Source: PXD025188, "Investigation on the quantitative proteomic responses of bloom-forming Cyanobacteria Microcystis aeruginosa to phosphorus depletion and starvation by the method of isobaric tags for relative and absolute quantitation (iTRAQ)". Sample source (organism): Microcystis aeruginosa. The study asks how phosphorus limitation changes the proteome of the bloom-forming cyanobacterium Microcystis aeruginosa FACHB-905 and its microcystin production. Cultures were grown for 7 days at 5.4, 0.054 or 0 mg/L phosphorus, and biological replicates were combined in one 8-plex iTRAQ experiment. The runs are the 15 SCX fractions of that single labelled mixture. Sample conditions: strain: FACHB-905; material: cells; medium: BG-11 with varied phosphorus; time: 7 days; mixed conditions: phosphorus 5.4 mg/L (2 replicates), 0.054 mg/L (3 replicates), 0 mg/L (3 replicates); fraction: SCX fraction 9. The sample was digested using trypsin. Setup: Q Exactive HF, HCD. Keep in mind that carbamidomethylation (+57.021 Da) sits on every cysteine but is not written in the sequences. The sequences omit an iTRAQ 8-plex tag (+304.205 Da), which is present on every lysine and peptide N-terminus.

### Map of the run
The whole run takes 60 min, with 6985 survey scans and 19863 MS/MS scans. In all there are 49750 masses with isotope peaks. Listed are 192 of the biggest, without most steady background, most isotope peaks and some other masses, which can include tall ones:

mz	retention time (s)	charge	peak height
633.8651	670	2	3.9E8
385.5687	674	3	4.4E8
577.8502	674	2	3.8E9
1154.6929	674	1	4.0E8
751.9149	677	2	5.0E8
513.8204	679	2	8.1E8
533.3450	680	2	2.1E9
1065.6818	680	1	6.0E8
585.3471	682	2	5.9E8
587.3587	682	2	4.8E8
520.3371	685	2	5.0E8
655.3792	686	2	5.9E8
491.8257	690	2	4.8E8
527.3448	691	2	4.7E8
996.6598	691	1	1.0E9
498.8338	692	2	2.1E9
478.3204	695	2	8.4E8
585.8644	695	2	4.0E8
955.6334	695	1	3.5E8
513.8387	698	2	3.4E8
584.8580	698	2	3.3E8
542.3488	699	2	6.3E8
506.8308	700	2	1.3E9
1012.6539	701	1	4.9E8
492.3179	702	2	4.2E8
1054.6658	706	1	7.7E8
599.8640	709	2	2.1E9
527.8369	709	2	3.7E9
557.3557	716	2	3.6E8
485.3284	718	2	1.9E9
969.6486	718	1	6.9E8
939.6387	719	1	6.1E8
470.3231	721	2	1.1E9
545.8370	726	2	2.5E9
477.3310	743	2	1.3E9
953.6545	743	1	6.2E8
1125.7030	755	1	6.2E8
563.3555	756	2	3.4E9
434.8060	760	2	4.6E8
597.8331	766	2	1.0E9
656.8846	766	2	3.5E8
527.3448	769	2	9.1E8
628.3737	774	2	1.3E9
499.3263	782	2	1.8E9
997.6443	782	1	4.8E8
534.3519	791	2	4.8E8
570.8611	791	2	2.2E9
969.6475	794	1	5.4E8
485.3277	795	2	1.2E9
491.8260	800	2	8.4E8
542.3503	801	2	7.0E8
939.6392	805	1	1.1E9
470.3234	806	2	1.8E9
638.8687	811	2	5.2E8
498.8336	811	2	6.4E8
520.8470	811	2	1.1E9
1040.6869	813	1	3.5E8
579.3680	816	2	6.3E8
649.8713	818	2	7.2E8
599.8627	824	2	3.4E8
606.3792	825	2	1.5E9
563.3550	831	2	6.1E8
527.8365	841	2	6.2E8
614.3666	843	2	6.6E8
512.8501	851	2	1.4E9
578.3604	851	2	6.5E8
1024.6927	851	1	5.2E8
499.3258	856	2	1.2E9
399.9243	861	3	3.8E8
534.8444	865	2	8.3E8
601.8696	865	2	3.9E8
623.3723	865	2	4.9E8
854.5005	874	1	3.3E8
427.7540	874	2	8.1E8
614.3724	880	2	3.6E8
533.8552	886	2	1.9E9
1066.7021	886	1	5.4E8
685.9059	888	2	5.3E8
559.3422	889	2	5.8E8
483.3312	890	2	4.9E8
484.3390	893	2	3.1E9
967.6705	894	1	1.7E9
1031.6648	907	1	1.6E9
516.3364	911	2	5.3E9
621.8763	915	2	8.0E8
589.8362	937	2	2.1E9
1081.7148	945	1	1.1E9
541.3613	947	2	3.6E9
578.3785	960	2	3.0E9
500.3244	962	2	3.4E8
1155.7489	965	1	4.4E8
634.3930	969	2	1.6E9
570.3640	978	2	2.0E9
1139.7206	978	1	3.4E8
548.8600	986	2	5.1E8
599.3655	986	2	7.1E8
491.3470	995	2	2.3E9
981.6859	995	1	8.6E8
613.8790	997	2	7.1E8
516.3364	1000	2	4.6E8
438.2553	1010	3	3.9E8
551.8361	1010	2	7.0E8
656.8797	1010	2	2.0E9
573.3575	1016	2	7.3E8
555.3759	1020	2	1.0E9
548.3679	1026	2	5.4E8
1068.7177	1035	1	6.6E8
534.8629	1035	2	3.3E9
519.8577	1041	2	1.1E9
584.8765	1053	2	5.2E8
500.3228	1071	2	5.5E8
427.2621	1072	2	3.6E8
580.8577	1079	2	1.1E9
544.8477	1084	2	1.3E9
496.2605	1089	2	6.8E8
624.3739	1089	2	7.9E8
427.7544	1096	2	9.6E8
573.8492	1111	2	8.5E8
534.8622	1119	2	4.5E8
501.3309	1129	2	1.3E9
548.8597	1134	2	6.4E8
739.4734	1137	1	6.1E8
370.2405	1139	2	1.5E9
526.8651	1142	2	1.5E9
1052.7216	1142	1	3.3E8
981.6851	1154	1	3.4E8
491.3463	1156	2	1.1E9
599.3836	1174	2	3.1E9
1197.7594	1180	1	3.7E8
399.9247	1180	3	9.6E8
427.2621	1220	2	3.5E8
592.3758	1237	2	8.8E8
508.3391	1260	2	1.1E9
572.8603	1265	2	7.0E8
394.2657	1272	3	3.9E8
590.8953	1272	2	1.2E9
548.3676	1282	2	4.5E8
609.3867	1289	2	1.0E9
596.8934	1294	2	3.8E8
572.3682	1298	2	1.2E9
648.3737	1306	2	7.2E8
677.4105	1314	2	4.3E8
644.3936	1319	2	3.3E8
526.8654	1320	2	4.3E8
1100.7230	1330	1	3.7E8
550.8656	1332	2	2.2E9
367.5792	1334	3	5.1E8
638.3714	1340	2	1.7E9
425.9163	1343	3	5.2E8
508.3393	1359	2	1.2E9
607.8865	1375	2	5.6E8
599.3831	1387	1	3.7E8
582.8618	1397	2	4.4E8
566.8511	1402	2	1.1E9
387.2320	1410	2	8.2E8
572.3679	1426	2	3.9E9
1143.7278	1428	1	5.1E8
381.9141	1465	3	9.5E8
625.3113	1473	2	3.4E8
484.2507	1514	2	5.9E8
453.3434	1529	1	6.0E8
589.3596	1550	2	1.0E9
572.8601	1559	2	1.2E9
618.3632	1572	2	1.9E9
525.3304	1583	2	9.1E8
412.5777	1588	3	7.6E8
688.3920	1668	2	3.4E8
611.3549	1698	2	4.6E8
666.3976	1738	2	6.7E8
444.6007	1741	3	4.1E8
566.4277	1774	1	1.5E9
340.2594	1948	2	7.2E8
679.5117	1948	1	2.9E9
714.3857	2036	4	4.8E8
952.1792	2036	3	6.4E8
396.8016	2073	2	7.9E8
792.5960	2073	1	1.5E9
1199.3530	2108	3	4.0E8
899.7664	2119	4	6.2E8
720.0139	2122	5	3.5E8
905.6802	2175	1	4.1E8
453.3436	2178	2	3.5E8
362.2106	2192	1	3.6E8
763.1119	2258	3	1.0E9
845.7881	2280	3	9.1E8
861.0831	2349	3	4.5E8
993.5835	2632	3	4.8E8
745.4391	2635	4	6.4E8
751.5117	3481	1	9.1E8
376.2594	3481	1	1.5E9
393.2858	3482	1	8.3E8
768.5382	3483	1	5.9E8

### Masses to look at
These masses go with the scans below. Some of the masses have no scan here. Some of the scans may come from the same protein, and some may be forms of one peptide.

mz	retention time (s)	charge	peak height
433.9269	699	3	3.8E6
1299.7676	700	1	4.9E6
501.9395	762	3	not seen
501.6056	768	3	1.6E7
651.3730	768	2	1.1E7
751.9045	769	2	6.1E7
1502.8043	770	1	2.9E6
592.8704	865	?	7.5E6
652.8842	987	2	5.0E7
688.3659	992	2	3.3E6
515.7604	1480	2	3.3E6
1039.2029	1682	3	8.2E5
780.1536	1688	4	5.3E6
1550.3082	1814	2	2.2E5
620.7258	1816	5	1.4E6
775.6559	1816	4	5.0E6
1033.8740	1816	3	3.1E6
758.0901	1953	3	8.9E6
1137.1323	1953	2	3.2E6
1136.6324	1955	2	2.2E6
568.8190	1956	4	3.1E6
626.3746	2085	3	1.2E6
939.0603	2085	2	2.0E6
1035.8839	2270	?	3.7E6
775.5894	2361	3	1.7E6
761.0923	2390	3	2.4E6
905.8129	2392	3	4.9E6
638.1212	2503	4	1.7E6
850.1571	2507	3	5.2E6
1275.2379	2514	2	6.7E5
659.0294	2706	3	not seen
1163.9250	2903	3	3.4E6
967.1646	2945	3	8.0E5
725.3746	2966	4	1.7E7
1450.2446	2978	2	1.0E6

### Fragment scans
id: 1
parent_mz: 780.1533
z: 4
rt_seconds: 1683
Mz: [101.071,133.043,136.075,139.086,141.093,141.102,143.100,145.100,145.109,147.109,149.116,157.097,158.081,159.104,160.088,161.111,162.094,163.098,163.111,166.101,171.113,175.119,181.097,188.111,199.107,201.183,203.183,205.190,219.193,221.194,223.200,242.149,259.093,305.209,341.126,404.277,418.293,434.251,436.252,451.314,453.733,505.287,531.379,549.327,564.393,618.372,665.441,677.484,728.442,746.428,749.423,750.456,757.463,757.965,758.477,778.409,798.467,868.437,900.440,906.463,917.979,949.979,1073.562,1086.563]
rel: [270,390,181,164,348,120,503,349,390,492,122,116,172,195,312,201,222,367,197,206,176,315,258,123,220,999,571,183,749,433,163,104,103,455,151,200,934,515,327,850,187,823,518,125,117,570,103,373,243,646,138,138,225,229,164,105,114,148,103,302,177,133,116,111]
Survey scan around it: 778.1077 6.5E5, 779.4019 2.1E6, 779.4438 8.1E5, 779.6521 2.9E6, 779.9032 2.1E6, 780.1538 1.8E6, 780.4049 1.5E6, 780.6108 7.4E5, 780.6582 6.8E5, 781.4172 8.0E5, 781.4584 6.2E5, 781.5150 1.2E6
Rank 1: EALQCPTLVEDDRTGM[Oxidation]SPETLK isolated at M+3 (90%)
From: Alpha-1,4 glucan phosphorylase (MAE_20180, B0JXL3)
Fragment ions:
Imm-Q: 101.071
Imm-C(cam): 133.043
intact tag: 305.209
b1: 434.251
y1: 451.314
b2: 505.287
y2: 564.393
b3: 618.372
y3: 665.441
b4: 746.428
b5: 906.463

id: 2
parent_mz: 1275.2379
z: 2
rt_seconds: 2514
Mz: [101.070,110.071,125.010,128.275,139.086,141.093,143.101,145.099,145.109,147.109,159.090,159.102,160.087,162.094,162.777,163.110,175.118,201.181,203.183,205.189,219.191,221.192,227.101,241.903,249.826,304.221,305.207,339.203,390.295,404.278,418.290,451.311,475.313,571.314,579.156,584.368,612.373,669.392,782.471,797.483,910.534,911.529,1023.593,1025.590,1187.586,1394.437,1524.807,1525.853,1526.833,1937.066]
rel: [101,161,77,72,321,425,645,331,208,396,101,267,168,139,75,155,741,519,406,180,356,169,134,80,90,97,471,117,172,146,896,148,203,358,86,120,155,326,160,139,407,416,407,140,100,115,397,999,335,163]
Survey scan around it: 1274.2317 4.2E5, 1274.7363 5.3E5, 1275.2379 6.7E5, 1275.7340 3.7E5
Rank 1: IGHGIQIPLQYPELLPEVAR isolated at M+2 (80%) or IGHGIQ[Deamidated]IPLQYPELLPEVAR isolated at M+1 (15%)
A deamidated peptide is hard to tell from a heavier isotope of the unmodified one.
From: adenosine deaminase (MAE_50410, B0JWX6)
Fragment ions under the best match:
Imm-Q: 101.070
Imm-H: 110.071
y1: 175.118
internal QIP: 339.203
a1: 390.295
b1: 418.290
b2: 475.313
y5: 571.314
a3: 584.368
b3: 612.373
b4: 669.392
b5: 782.471
y7: 797.483
b6: 910.534
y13: 1524.807

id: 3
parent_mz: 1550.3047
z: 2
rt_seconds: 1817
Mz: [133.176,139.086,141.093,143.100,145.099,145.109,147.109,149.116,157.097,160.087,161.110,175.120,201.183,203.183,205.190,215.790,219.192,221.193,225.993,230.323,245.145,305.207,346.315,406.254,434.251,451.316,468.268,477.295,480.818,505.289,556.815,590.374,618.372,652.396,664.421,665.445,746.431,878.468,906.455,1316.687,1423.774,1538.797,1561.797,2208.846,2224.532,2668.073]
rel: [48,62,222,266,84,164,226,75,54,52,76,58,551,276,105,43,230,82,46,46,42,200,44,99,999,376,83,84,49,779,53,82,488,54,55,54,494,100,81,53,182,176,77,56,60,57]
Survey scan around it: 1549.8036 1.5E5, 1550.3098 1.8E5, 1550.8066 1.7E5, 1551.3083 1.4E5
Rank 1: EALQCPTLVEDDRTGMSPETLK isolated at M+1 (90%)
From: Alpha-1,4 glucan phosphorylase (MAE_20180, B0JXL3)
Fragment ions:
a1: 406.254
b1: 434.251
y1: 451.316
a2: 477.295
b2: 505.289
a3: 590.374
b3: 618.372
y3: 665.445
b4: 746.431
a5: 878.468
b5: 906.455
y10: 1423.774
y11: 1538.797

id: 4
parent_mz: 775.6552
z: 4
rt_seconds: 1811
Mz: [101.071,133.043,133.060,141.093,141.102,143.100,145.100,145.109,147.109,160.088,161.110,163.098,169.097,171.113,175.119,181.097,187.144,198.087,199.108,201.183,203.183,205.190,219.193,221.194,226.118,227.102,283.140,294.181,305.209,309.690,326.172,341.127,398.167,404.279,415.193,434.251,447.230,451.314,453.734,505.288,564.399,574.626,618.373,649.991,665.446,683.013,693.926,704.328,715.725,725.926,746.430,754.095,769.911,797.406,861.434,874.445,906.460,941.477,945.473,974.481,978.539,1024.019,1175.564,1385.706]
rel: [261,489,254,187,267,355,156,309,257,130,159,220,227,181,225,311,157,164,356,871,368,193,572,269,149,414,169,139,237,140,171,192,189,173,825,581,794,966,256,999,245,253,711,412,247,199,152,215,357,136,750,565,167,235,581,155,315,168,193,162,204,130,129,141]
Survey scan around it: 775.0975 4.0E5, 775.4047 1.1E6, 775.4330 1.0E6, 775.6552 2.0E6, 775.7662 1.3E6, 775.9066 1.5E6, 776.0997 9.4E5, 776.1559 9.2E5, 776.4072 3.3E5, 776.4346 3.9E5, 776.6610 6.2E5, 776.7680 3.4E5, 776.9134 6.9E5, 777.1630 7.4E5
Rank 1: EALQCPTLVEDDRTGMSPETLK isolated at M+1 (90%)
From: Alpha-1,4 glucan phosphorylase (MAE_20180, B0JXL3)
Fragment ions:
Imm-Q: 101.071
Imm-C(cam): 133.043
intact tag: 305.209
b1: 434.251
y1: 451.314
b2: 505.288
y2: 564.399
b3: 618.373
y3: 665.446
b4: 746.430
y11^2: 769.911
b5: 906.460
y14^2: 941.477

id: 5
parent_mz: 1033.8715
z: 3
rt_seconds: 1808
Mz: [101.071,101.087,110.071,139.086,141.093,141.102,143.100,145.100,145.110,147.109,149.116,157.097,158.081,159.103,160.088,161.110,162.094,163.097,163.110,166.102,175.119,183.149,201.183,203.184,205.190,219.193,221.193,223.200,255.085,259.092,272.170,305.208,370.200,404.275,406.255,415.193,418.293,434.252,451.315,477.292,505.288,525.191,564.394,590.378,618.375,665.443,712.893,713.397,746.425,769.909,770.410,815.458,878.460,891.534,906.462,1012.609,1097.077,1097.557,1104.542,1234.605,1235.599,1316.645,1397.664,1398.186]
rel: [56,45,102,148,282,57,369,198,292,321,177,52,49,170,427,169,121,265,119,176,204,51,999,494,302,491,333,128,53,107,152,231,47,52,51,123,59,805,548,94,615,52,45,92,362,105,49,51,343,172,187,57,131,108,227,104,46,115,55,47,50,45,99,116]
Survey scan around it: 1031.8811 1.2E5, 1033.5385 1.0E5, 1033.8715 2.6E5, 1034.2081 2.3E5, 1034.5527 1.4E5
Rank 1: EALQCPTLVEDDRTGMSPETLK isolated at M+1 (90%)
From: Alpha-1,4 glucan phosphorylase (MAE_20180, B0JXL3)
Fragment ions:
Imm-Q: 101.071
intact tag: 305.208
a1: 406.255
b1: 434.252
y1: 451.315
a2: 477.292
b2: 505.288
y2: 564.394
a3: 590.378
b3: 618.375
y3: 665.443
b4: 746.425
y11^2: 769.909
y11^2 13C: 770.410
a5: 878.460
y5: 891.534
b5: 906.462
y17^2: 1097.077
b17^2: 1104.542

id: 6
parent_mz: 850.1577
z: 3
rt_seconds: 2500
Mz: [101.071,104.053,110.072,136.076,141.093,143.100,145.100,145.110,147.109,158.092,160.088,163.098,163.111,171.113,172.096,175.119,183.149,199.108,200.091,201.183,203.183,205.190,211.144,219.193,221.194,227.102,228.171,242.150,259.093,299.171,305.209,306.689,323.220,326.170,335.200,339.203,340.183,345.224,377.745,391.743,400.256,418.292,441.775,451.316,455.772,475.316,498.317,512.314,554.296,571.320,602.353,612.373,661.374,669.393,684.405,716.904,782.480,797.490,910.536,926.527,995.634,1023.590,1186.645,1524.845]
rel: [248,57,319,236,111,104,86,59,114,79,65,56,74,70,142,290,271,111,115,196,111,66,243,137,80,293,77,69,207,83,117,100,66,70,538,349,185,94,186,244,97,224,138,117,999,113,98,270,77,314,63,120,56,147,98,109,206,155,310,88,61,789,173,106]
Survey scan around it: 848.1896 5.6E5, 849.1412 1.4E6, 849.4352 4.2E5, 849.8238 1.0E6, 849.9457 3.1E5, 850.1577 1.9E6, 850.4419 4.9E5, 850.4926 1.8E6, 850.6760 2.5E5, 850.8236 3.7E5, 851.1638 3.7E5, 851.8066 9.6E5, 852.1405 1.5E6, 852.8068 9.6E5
Rank 1: IGHGIQIPLQYPELLPEVAR isolated at M+1 (99%)
From: adenosine deaminase (MAE_50410, B0JWX6)
Fragment ions:
Imm-Q: 101.071
Imm-H: 110.072
Imm-Y: 136.076
y1-17: 158.092
internal GI: 171.113
y1: 175.119
internal IP-28: 183.149
internal PE-28: 199.108
internal IP: 211.144
internal PE: 227.102
internal IQ: 242.150
internal GIQ: 299.171
intact tag: 305.209
b3^2: 306.689
internal PEV: 326.170
b4^2: 335.200
internal QIP: 339.203
internal PEL: 340.183
y3: 345.224
b5^2: 391.743
b1: 418.292
b6^2: 455.772
b2: 475.316
b7^2: 512.314
y5-17: 554.296
y5: 571.320
b3: 612.373
b4: 669.393
y6: 684.405
b5: 782.480
y7: 797.490
b6: 910.536
y8: 926.527
y9: 1023.590
y10: 1186.645
y13: 1524.845

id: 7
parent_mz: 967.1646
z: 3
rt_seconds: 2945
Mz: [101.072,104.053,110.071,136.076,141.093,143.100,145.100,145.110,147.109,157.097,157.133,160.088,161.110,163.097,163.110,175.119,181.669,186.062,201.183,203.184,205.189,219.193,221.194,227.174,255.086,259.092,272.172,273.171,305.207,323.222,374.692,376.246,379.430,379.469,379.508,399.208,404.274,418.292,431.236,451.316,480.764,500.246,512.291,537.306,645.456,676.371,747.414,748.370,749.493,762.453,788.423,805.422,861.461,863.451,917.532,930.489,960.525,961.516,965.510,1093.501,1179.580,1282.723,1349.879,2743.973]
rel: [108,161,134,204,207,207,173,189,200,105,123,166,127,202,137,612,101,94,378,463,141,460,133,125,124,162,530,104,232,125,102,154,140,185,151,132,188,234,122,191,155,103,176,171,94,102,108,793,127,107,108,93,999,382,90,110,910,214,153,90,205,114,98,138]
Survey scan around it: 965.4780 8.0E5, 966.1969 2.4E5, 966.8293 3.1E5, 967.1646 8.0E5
Rank 1: AGEADLVLAGGIESMSQTGFFLSHR isolated at M+2 (90%)
From: acetyl-CoA C-acetyltransferase (phaA, B0JWU1)
Fragment ions:
Imm-Q: 101.072
Imm-M: 104.053
Imm-H: 110.071
y1: 175.119
b1: 376.246
y3: 399.208
y4: 512.291
b5: 748.370
y6-18: 788.423
b6: 861.461
y7: 863.451
b7: 960.525
y10: 1179.580

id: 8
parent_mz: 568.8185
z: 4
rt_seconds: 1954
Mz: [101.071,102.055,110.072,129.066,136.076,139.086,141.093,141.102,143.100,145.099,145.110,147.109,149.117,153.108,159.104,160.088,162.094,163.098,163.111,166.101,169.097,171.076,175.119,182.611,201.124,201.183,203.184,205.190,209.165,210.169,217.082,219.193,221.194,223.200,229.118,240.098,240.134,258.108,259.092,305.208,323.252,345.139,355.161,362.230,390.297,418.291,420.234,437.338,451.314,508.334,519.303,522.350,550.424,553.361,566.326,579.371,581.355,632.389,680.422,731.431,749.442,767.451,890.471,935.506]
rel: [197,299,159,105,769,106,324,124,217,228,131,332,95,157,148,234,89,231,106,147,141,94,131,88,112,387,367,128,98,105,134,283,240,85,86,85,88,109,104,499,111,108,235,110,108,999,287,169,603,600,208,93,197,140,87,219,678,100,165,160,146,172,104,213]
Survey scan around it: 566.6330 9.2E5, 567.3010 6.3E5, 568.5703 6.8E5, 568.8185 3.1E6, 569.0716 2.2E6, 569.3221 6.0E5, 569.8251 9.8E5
Rank 1: IYPAADLSEQISTAGK (99%)
From: Alpha-1,4 glucan phosphorylase (MAE_20180, B0JXL3)
Fragment ions:
Imm-Q: 101.071
Imm-E: 102.055
Imm-Y: 136.076
internal PAA: 240.134
internal AAD: 258.108
intact tag: 305.208
internal SEQ: 345.139
internal PAAD: 355.161
a1: 390.297
b1: 418.291
y1: 451.314
y2: 508.334
a2: 553.361
y3: 579.371
b2: 581.355
y4: 680.422
b4-18: 731.431
b4: 749.442
y5: 767.451
b6: 935.506

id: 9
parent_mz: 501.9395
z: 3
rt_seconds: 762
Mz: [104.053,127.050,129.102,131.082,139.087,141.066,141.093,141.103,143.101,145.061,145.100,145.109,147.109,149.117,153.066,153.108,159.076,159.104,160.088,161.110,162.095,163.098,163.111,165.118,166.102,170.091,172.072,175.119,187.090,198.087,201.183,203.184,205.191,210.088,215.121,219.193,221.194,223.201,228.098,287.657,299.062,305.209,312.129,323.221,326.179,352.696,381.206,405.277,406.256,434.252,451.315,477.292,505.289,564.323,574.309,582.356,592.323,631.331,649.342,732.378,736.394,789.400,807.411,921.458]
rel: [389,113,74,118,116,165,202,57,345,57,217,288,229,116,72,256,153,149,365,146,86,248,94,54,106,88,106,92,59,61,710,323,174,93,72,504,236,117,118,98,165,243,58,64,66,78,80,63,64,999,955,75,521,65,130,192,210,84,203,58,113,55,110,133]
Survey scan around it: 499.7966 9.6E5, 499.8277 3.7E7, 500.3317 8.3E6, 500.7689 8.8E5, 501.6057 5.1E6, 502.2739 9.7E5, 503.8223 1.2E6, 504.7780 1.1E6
Rank 1: EASGTGNMK isolated at M+1 (99%)
From: Alpha-1,4 glucan phosphorylase (MAE_20180, B0JXL3)
Fragment ions:
Imm-M: 104.053
intact tag: 305.209
a1: 406.256
b1: 434.252
y1: 451.315
a2: 477.292
b2: 505.289
a3: 564.323
b3-18: 574.309
y2: 582.356
b3: 592.323
b4-18: 631.331
b4: 649.342
b5-18: 732.378
y4-17: 736.394
b6-18: 789.400
b6: 807.411
b7: 921.458

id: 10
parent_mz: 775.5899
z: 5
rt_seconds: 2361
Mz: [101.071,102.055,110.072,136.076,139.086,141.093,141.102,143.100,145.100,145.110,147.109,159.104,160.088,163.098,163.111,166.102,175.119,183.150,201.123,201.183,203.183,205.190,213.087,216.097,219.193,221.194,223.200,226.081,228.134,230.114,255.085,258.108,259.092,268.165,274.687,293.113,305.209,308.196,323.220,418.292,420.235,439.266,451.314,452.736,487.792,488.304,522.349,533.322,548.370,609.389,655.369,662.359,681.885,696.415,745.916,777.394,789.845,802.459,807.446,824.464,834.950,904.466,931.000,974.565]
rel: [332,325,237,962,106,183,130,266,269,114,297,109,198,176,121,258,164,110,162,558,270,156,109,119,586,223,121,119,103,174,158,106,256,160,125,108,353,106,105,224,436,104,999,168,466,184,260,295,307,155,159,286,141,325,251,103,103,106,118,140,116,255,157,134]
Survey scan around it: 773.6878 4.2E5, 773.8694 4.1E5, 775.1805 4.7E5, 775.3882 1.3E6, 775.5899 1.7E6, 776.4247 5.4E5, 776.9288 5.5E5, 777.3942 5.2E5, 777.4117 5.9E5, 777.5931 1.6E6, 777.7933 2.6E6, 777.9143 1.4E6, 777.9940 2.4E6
Rank 1: DIENQYETQITQIEHEVSSSGQEVQSSAK isolated at M+1 (80%)
From: Keratin, type I cytoskeletal 9 (KRT9, P35527, Homo sapiens) (or a close relative), a common contaminant, if the peptide is right
Fragment ions:
Imm-Q: 101.071
Imm-E: 102.055
Imm-H: 110.072
Imm-Y: 136.076
intact tag: 305.209
b1: 420.235
y1: 451.314
y2: 522.349
b2: 533.322
y3: 609.389
b3: 662.359
y4: 696.415
y5-17: 807.446
y5: 824.464
b5: 904.466

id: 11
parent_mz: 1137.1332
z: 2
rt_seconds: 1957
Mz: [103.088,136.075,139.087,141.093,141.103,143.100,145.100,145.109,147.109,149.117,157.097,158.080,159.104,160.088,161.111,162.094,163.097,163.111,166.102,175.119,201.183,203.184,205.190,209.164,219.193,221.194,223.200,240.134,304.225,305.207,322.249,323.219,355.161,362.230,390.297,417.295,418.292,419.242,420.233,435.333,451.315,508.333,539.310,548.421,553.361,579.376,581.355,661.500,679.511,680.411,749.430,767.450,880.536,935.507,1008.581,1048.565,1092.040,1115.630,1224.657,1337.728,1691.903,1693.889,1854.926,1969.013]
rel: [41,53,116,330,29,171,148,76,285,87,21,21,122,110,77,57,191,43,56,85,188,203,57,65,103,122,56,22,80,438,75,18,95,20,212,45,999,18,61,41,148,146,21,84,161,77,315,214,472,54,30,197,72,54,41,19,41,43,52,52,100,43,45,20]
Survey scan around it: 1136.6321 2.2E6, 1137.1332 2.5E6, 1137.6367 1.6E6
Rank 1: IYPAADLSEQISTAGK isolated at M+1 (99%)
From: Alpha-1,4 glucan phosphorylase (MAE_20180, B0JXL3)
Fragment ions:
Imm-Y: 136.075
internal PAA: 240.134
internal PAAD: 355.161
a1: 390.297
b1: 418.292
y1: 451.315
y2: 508.333
a2: 553.361
y3: 579.376
b2: 581.355
y4: 680.411
b4: 749.430
y5: 767.450
y6: 880.536
b6: 935.507
y7: 1008.581
y9: 1224.657
y10: 1337.728
y14: 1691.903
b13: 1693.889
y15: 1854.926

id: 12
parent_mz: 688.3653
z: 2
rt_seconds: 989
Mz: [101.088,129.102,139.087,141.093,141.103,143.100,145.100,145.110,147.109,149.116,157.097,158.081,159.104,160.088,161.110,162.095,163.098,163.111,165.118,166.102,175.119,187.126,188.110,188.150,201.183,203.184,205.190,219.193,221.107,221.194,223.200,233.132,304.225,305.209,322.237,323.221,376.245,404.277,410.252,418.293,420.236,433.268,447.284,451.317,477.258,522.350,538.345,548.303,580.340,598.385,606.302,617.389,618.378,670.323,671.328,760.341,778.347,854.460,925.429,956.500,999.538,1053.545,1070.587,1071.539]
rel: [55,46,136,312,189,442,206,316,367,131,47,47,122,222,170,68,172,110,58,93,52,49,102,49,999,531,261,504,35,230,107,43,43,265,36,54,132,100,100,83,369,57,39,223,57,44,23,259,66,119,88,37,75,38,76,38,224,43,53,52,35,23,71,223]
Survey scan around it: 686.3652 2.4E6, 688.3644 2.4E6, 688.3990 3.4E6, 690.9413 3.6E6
Rank 1: N[Deamidated]GEGDFK (65%)
From: Zinc-ribbon domain-containing protein (MAE_54080, B0JGG4), if the peptide is right
Fragment ions:
intact tag: 305.209
b1: 420.236
y1: 451.317
b2: 477.258
y2: 598.385
b3: 606.302
b5-18: 760.341
b5: 778.347
b6: 925.429
y6: 956.500

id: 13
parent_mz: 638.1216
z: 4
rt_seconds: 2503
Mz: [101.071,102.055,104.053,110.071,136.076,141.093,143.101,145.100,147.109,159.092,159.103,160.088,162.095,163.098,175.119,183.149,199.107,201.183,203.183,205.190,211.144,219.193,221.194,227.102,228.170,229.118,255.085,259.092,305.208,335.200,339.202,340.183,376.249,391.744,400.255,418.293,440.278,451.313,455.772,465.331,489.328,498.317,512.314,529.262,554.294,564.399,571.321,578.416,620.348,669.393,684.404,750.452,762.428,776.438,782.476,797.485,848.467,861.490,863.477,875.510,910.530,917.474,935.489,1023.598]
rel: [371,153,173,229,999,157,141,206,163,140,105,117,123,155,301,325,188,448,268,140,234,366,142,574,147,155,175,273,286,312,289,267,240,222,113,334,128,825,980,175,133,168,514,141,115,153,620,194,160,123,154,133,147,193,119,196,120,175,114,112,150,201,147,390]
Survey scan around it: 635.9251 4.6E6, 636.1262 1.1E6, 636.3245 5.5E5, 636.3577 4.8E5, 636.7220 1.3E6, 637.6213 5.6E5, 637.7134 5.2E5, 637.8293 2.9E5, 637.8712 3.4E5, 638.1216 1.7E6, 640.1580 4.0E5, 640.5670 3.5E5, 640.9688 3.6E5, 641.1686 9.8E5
Rank 1: IGHGIQIPLQYPELLPEVAR isolated at M+2 (98%)
From: adenosine deaminase (MAE_50410, B0JWX6)
Fragment ions:
Imm-Q: 101.071
Imm-E: 102.055
Imm-H: 110.071
Imm-Y: 136.076
y1: 175.119
y4-17^2: 229.118
intact tag: 305.208
b4^2: 335.200
internal QIP: 339.202
internal PEL: 340.183
b5^2: 391.744
b1: 418.293
b6^2: 455.772
b7^2: 512.314
y5-17: 554.294
y5: 571.321
b4: 669.393
y6: 684.404
b5: 782.476
y7: 797.485
b6: 910.530
y9: 1023.598

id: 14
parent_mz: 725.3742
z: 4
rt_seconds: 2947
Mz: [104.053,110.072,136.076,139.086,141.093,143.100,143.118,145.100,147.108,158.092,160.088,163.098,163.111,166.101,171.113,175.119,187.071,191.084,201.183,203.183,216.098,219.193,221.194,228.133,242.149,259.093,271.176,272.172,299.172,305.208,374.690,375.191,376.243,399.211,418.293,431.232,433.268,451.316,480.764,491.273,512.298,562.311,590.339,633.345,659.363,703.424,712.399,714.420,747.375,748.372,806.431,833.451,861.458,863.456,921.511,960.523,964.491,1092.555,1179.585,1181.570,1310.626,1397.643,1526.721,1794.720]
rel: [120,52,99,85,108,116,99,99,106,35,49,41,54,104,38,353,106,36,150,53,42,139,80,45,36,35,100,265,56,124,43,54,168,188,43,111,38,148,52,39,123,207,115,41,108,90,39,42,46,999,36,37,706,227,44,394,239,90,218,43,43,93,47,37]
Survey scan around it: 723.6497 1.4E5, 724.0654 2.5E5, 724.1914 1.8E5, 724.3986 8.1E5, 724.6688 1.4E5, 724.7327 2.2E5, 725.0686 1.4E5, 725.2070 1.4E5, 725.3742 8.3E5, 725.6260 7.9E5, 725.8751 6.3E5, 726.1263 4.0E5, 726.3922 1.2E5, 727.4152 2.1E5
Rank 1: AGEADLVLAGGIESMSQTGFFLSHR isolated at M+1 (99%)
From: acetyl-CoA C-acetyltransferase (phaA, B0JWU1)
Fragment ions:
Imm-M: 104.053
Imm-H: 110.072
internal GI-28: 143.118
y1-17: 158.092
internal GI: 171.113
y1: 175.119
internal GE: 187.071
internal SQ: 216.098
internal GGI: 228.133
internal LAG: 242.149
internal LAGG: 299.172
b1: 376.243
y3: 399.211
b2: 433.268
y4: 512.298
b3: 562.311
b4: 633.345
y5: 659.363
b5: 748.372
y6: 806.431
b6: 861.458
y7: 863.456
b7: 960.523
y8: 964.491
y9: 1092.555
y10: 1179.585
y11: 1310.626
y12: 1397.643
y13: 1526.721

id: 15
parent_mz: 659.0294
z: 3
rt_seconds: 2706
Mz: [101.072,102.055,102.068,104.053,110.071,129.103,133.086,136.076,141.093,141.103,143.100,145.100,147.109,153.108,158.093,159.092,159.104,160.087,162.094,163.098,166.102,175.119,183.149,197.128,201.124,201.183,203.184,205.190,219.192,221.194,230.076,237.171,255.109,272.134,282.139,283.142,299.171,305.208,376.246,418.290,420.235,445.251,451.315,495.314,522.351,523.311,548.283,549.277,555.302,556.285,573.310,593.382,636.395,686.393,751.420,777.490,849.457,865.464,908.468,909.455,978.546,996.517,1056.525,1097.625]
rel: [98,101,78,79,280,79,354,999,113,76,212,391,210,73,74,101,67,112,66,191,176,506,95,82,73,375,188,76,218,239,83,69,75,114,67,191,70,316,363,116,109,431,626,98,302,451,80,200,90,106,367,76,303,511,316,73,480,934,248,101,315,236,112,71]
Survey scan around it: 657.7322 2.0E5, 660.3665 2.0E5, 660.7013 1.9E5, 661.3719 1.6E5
Rank 1: AFLDNLFYLQGVNR isolated at M+1 (99%)
From: Alpha-1,4 glucan phosphorylase (MAE_20180, B0JXL3)
Fragment ions:
Imm-Q: 101.072
Imm-Y: 136.076
y1-17: 158.093
y1: 175.119
internal DN: 230.076
y2-17: 272.134
internal LQG: 299.171
intact tag: 305.208
b1: 376.246
y4: 445.251
a2: 495.314
b2: 523.311
y9^2: 555.302
y5-17: 556.285
y5: 573.310
b3: 636.395
y6: 686.393
b4: 751.420
y7: 849.457
b5: 865.464
b6: 978.546
y8: 996.517

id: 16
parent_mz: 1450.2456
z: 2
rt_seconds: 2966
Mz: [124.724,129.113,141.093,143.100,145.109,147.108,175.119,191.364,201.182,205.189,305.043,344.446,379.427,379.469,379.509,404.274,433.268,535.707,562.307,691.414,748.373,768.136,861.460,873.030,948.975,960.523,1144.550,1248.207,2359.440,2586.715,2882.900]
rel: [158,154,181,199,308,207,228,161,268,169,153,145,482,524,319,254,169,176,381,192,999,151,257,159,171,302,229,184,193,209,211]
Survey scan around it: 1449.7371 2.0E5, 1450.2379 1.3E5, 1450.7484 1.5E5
Rank 1: AGEADLVLAGGIESMSQTGFFLSHR isolated at M+2 (90%)
From: acetyl-CoA C-acetyltransferase (phaA, B0JWU1)
Fragment ions:
Imm-R: 129.113
y1: 175.119
b2: 433.268
b3: 562.307
b5: 748.373
b6: 861.460
b7: 960.523

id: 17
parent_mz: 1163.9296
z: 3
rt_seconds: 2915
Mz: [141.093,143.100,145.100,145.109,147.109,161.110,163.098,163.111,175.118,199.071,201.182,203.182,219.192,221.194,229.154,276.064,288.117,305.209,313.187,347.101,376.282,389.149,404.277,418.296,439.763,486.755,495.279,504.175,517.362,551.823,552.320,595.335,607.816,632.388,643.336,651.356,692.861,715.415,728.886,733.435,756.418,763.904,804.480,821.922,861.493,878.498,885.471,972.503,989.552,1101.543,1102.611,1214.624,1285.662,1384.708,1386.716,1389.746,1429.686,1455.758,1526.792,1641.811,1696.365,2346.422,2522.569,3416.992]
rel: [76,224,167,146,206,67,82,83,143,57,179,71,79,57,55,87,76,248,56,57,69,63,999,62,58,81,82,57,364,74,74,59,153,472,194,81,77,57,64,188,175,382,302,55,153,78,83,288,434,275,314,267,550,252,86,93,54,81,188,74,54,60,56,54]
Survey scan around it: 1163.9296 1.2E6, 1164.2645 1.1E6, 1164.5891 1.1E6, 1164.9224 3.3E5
Rank 1: AGIPVSVDGYRVDMVCSSGMIAVSNAATSIR isolated at M+2 (45%)
From: acetyl-CoA C-acetyltransferase (phaA, B0JWU1), if the peptide is right
Fragment ions:
y1: 175.118
y10^2: 495.279
y11^2: 551.823
y11^2 13C: 552.320
y10: 989.552
b22^2: 1285.662

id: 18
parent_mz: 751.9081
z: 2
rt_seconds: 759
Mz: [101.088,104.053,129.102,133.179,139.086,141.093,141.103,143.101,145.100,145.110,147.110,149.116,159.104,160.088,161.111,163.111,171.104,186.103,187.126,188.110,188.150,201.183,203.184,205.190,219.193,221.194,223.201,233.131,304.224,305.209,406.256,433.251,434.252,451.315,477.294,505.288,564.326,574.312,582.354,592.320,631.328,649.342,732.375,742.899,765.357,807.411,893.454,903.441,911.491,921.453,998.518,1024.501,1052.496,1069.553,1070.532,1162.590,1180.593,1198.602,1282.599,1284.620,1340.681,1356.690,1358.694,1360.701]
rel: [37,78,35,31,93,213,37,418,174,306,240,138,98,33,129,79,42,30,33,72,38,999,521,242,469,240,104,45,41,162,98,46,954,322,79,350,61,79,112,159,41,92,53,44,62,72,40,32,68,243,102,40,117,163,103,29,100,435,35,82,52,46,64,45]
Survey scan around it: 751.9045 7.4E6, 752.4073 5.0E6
Rank 1: EASGTGNMK (99%)
From: Alpha-1,4 glucan phosphorylase (MAE_20180, B0JXL3)
Fragment ions:
Imm-M: 104.053
intact tag: 305.209
a1: 406.256
b1: 434.252
y1: 451.315
a2: 477.294
b2: 505.288
a3: 564.326
b3-18: 574.312
y2: 582.354
b3: 592.320
b4-18: 631.328
b4: 649.342
b5-18: 732.375
p-18^2: 742.899
b6: 807.411
a7: 893.454
b7-18: 903.441
y6: 911.491
b7: 921.453
y7: 998.518
a8: 1024.501
b8: 1052.496
y8: 1069.553

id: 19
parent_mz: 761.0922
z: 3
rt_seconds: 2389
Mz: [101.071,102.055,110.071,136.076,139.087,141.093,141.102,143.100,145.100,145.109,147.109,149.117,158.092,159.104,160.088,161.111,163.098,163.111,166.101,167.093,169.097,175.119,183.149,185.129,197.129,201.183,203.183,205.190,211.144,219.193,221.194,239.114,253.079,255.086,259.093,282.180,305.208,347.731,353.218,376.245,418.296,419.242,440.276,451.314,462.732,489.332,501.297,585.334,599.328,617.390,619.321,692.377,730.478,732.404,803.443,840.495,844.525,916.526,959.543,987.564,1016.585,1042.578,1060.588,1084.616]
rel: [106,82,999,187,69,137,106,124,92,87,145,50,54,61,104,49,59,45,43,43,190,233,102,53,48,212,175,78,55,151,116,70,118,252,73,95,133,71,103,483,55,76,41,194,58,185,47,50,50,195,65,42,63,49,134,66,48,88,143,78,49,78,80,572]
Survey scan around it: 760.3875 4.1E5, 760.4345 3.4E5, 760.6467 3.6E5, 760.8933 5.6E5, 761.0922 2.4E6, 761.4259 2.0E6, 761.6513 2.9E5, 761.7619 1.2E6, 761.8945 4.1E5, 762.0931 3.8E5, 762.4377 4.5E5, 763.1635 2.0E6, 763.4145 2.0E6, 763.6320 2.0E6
Rank 1: AIQLNDTHPAIAIAELMR (99%)
From: Alpha-1,4 glucan phosphorylase (MAE_20180, B0JXL3)
Fragment ions:
Imm-Q: 101.071
Imm-E: 102.055
Imm-H: 110.071
internal PA-28: 141.102
y1-17: 158.092
internal PA: 169.097
y1: 175.119
internal AI: 185.129
internal TH: 239.114
internal PAI: 282.180
internal PAIA: 353.218
b1: 376.245
y3: 419.242
b2: 489.332
b8^2: 599.328
b3: 617.390
y5: 619.321
b4: 730.478
y6: 732.404
y7: 803.443
b5: 844.525
y8: 916.526
b6: 959.543
y9: 987.564
b7-18: 1042.578
b7: 1060.588
y10: 1084.616

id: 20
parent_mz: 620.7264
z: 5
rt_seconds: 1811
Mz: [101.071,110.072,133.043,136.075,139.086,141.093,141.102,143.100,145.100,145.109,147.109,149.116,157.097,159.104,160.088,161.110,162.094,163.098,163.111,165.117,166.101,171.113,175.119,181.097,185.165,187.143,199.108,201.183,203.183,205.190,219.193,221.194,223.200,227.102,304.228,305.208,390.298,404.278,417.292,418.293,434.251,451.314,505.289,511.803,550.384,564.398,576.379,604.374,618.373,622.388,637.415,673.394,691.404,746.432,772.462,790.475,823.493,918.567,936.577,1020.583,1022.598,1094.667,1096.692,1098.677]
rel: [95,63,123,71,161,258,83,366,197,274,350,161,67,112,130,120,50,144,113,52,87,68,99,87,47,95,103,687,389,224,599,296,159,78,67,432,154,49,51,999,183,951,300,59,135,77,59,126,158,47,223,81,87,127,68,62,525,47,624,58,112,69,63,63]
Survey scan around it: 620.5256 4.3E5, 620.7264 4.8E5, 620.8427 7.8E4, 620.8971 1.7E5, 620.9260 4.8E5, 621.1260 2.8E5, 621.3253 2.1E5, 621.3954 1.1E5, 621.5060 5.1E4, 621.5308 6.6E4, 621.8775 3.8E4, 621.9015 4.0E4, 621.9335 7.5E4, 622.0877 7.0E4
Rank 1: EALQCPTLVEDDRTGMSPETLK isolated at M+1 (80%)
From: Alpha-1,4 glucan phosphorylase (MAE_20180, B0JXL3), if the peptide is right
Fragment ions:
Imm-Q: 101.071
Imm-C(cam): 133.043
intact tag: 305.208
b1: 434.251
y1: 451.314
b2: 505.289
y2: 564.398
b3: 618.373
b4: 746.432

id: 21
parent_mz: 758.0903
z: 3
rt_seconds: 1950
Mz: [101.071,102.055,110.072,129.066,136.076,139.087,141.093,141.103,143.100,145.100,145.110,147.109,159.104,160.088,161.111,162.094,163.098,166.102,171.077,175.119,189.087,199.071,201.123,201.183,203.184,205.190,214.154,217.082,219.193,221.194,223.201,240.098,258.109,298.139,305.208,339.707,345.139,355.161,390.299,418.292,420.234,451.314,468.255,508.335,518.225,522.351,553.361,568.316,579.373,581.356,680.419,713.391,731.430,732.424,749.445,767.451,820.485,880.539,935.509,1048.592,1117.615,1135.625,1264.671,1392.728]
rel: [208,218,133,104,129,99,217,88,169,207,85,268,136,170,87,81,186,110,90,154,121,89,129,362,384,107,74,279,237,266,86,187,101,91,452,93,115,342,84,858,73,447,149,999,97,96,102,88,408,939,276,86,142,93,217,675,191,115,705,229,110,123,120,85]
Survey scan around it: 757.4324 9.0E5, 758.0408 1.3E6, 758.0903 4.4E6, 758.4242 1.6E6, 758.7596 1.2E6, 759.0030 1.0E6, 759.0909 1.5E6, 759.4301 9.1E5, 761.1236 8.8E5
The same neutral mass as scan 8, at another charge and at about the same time. Shared peaks include that scan's b2, b4, b6, y1, y2, y3, y4 and y5.
Rank 1: IYPAADLSEQISTAGK (99%)
From: Alpha-1,4 glucan phosphorylase (MAE_20180, B0JXL3)
Fragment ions:
Imm-Q: 101.071
Imm-E: 102.055
internal AG: 129.066
Imm-Y: 136.076
internal ST-18: 171.077
internal ST: 189.087
internal SE-18: 199.071
internal LS: 201.123
internal SE: 217.082
internal EQ-18: 240.098
internal EQ: 258.109
intact tag: 305.208
internal SEQ: 345.139
internal PAAD: 355.161
a1: 390.299
b1: 418.292
y1: 451.314
y2: 508.335
a2: 553.361
y3: 579.373
b2: 581.356
y4: 680.419
b4-18: 731.430
b4: 749.445
y5: 767.451
b5: 820.485
y6: 880.539
b6: 935.509
b7: 1048.592
b8-18: 1117.615
b8: 1135.625
b9: 1264.671
b10: 1392.728

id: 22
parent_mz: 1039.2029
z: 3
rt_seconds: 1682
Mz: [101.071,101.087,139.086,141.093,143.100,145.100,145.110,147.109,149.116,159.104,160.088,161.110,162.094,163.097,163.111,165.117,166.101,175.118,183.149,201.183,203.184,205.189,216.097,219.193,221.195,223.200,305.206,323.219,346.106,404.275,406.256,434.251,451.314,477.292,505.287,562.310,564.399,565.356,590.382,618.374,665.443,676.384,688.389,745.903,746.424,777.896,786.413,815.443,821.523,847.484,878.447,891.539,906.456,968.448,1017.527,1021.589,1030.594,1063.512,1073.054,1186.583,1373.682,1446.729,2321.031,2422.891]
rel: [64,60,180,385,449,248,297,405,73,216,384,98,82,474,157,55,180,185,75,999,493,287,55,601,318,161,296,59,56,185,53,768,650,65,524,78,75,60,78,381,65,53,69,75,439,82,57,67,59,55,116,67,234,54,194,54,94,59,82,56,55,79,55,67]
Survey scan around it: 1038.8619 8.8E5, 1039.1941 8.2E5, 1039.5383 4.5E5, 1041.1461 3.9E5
Rank 1: EALQCPTLVEDDRTGM[Oxidation]SPETLK isolated at M+1 (90%)
From: Alpha-1,4 glucan phosphorylase (MAE_20180, B0JXL3)
Fragment ions:
Imm-Q: 101.071
a1: 406.256
b1: 434.251
y1: 451.314
a2: 477.292
b2: 505.287
y2: 564.399
a3: 590.382
b3: 618.374
y3: 665.443
y11-64^2: 745.903
b4: 746.424
y11^2: 777.896
y5: 891.539
b5: 906.456
p-64^3: 1017.527

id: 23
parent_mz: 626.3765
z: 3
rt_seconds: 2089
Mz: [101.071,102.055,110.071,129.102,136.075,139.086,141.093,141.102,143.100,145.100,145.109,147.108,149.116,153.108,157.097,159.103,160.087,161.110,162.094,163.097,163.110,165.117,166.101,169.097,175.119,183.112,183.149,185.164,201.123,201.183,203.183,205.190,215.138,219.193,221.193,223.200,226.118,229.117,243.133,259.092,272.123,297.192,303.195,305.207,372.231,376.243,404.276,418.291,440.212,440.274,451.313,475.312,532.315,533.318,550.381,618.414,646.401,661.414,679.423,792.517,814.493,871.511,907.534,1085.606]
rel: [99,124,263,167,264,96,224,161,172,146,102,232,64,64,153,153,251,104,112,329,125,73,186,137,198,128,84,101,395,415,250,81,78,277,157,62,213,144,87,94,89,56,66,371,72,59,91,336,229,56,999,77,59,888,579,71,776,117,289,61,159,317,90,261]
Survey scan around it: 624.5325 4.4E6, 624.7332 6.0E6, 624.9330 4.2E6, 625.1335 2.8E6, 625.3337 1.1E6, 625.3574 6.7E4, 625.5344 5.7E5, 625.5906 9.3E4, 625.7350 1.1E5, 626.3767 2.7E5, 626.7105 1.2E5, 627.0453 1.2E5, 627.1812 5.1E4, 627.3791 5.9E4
Rank 1: LDLPAGVDIEVK (99%)
From: Small ribosomal subunit protein uS10 (rpsJ, B0JSD9)
Fragment ions:
Imm-E: 102.055
internal PAG: 226.118
internal GVD: 272.123
intact tag: 305.207
b1: 418.291
internal PAGVD: 440.212
y1: 451.313
y7^2: 532.315
b2: 533.318
y2: 550.381
a3: 618.414
b3: 646.401
y3-18: 661.414
y3: 679.423
b5: 814.493
b6: 871.511
y5: 907.534
b8: 1085.606

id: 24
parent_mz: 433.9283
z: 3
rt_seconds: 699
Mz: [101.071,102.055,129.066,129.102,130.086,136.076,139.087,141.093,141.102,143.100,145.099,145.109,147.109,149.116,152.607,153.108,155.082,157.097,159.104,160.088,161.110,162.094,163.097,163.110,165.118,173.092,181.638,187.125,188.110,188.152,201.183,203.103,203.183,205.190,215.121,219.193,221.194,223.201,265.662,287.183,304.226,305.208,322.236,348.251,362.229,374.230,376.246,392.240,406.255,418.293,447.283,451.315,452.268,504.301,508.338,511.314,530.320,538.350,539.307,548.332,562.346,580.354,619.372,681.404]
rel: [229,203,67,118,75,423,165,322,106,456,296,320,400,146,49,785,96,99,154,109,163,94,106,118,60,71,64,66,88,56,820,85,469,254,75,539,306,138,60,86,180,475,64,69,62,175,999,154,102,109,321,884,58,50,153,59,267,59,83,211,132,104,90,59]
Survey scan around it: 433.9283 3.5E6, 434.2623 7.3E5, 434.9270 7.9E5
Rank 1: AATATEK (99%)
From: acetyl-CoA C-acetyltransferase (phaA, B0JWU1)
Fragment ions:
Imm-E: 102.055
intact tag: 305.208
a1: 348.251
b1: 376.246
b2: 447.283
y1: 451.315
b3-18: 530.320
b3: 548.332
y2-18: 562.346
y2: 580.354
b4: 619.372
y3: 681.404

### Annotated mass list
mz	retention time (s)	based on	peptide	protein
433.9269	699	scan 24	AATATEK	phaA
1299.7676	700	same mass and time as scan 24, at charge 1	AATATEK	phaA
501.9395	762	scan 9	EASGTGNMK isolated at M+1	Alpha-1,4 glucan phosphorylase (B0JXL3)
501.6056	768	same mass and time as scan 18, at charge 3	EASGTGNMK	Alpha-1,4 glucan phosphorylase (B0JXL3)
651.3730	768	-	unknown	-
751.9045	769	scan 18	EASGTGNMK	Alpha-1,4 glucan phosphorylase (B0JXL3)
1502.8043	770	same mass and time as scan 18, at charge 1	EASGTGNMK	Alpha-1,4 glucan phosphorylase (B0JXL3)
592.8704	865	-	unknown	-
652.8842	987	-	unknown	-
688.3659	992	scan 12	N[Deamidated]GEGDFK (uncertain)	Zinc-ribbon domain-containing protein (B0JGG4), if the peptide is right
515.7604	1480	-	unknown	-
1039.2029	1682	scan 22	EALQCPTLVEDDRTGM[Oxidation]SPETLK isolated at M+1	Alpha-1,4 glucan phosphorylase (B0JXL3)
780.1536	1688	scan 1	EALQCPTLVEDDRTGM[Oxidation]SPETLK isolated at M+3	Alpha-1,4 glucan phosphorylase (B0JXL3)
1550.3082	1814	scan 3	EALQCPTLVEDDRTGMSPETLK isolated at M+1	Alpha-1,4 glucan phosphorylase (B0JXL3)
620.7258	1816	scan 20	EALQCPTLVEDDRTGMSPETLK isolated at M+1 (uncertain)	Alpha-1,4 glucan phosphorylase (B0JXL3), if the peptide is right
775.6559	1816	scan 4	EALQCPTLVEDDRTGMSPETLK isolated at M+1	Alpha-1,4 glucan phosphorylase (B0JXL3)
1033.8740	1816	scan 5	EALQCPTLVEDDRTGMSPETLK isolated at M+1	Alpha-1,4 glucan phosphorylase (B0JXL3)
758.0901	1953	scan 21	IYPAADLSEQISTAGK	Alpha-1,4 glucan phosphorylase (B0JXL3)
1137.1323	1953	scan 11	IYPAADLSEQISTAGK isolated at M+1	Alpha-1,4 glucan phosphorylase (B0JXL3)
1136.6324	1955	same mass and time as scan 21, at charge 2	IYPAADLSEQISTAGK	Alpha-1,4 glucan phosphorylase (B0JXL3)
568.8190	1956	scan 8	IYPAADLSEQISTAGK	Alpha-1,4 glucan phosphorylase (B0JXL3)
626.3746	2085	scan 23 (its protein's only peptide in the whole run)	LDLPAGVDIEVK	rpsJ (rests on one peptide)
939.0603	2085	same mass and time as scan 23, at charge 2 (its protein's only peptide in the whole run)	LDLPAGVDIEVK	rpsJ (rests on one peptide)
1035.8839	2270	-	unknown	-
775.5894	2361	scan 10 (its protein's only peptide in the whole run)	DIENQYETQITQIEHEVSSSGQEVQSSAK isolated at M+1 (uncertain)	KRT9 of Homo sapiens (or a close relative), a contaminant, if the peptide is right (rests on one peptide)
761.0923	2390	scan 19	AIQLNDTHPAIAIAELMR	Alpha-1,4 glucan phosphorylase (B0JXL3)
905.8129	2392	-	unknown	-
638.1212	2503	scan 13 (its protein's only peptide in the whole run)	IGHGIQIPLQYPELLPEVAR isolated at M+2	adenosine deaminase (B0JWX6) (rests on one peptide)
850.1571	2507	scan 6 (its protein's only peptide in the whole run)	IGHGIQIPLQYPELLPEVAR isolated at M+1	adenosine deaminase (B0JWX6) (rests on one peptide)
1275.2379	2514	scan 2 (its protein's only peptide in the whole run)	IGHGIQIPLQYPELLPEVAR isolated at M+2 (uncertain)	adenosine deaminase (B0JWX6) (rests on one peptide)
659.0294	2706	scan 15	AFLDNLFYLQGVNR isolated at M+1	Alpha-1,4 glucan phosphorylase (B0JXL3)
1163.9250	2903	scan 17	AGIPVSVDGYRVDMVCSSGMIAVSNAATSIR isolated at M+2 (only a guess)	phaA, if the peptide is right
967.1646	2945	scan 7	AGEADLVLAGGIESMSQTGFFLSHR isolated at M+2	phaA
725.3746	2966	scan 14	AGEADLVLAGGIESMSQTGFFLSHR isolated at M+1	phaA
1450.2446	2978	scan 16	AGEADLVLAGGIESMSQTGFFLSHR isolated at M+2	phaA

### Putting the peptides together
- Scans 1, 3, 4, 5, 8, 9, 11, 15, 18, 19, 21 and 22: 5 peptides of Alpha-1,4 glucan phosphorylase (MAE_20180, B0JXL3). These scans cover residues 12-33, 35-48, 336-353 and 660-684 of its 840 residues. Scan 20 may belong here too.
- Scans 7, 14, 16 and 24: 2 peptides of acetyl-CoA C-acetyltransferase (phaA, B0JWU1). These scans cover residues 128-152 and 214-220 of its 420 residues. Scan 17 may belong here too.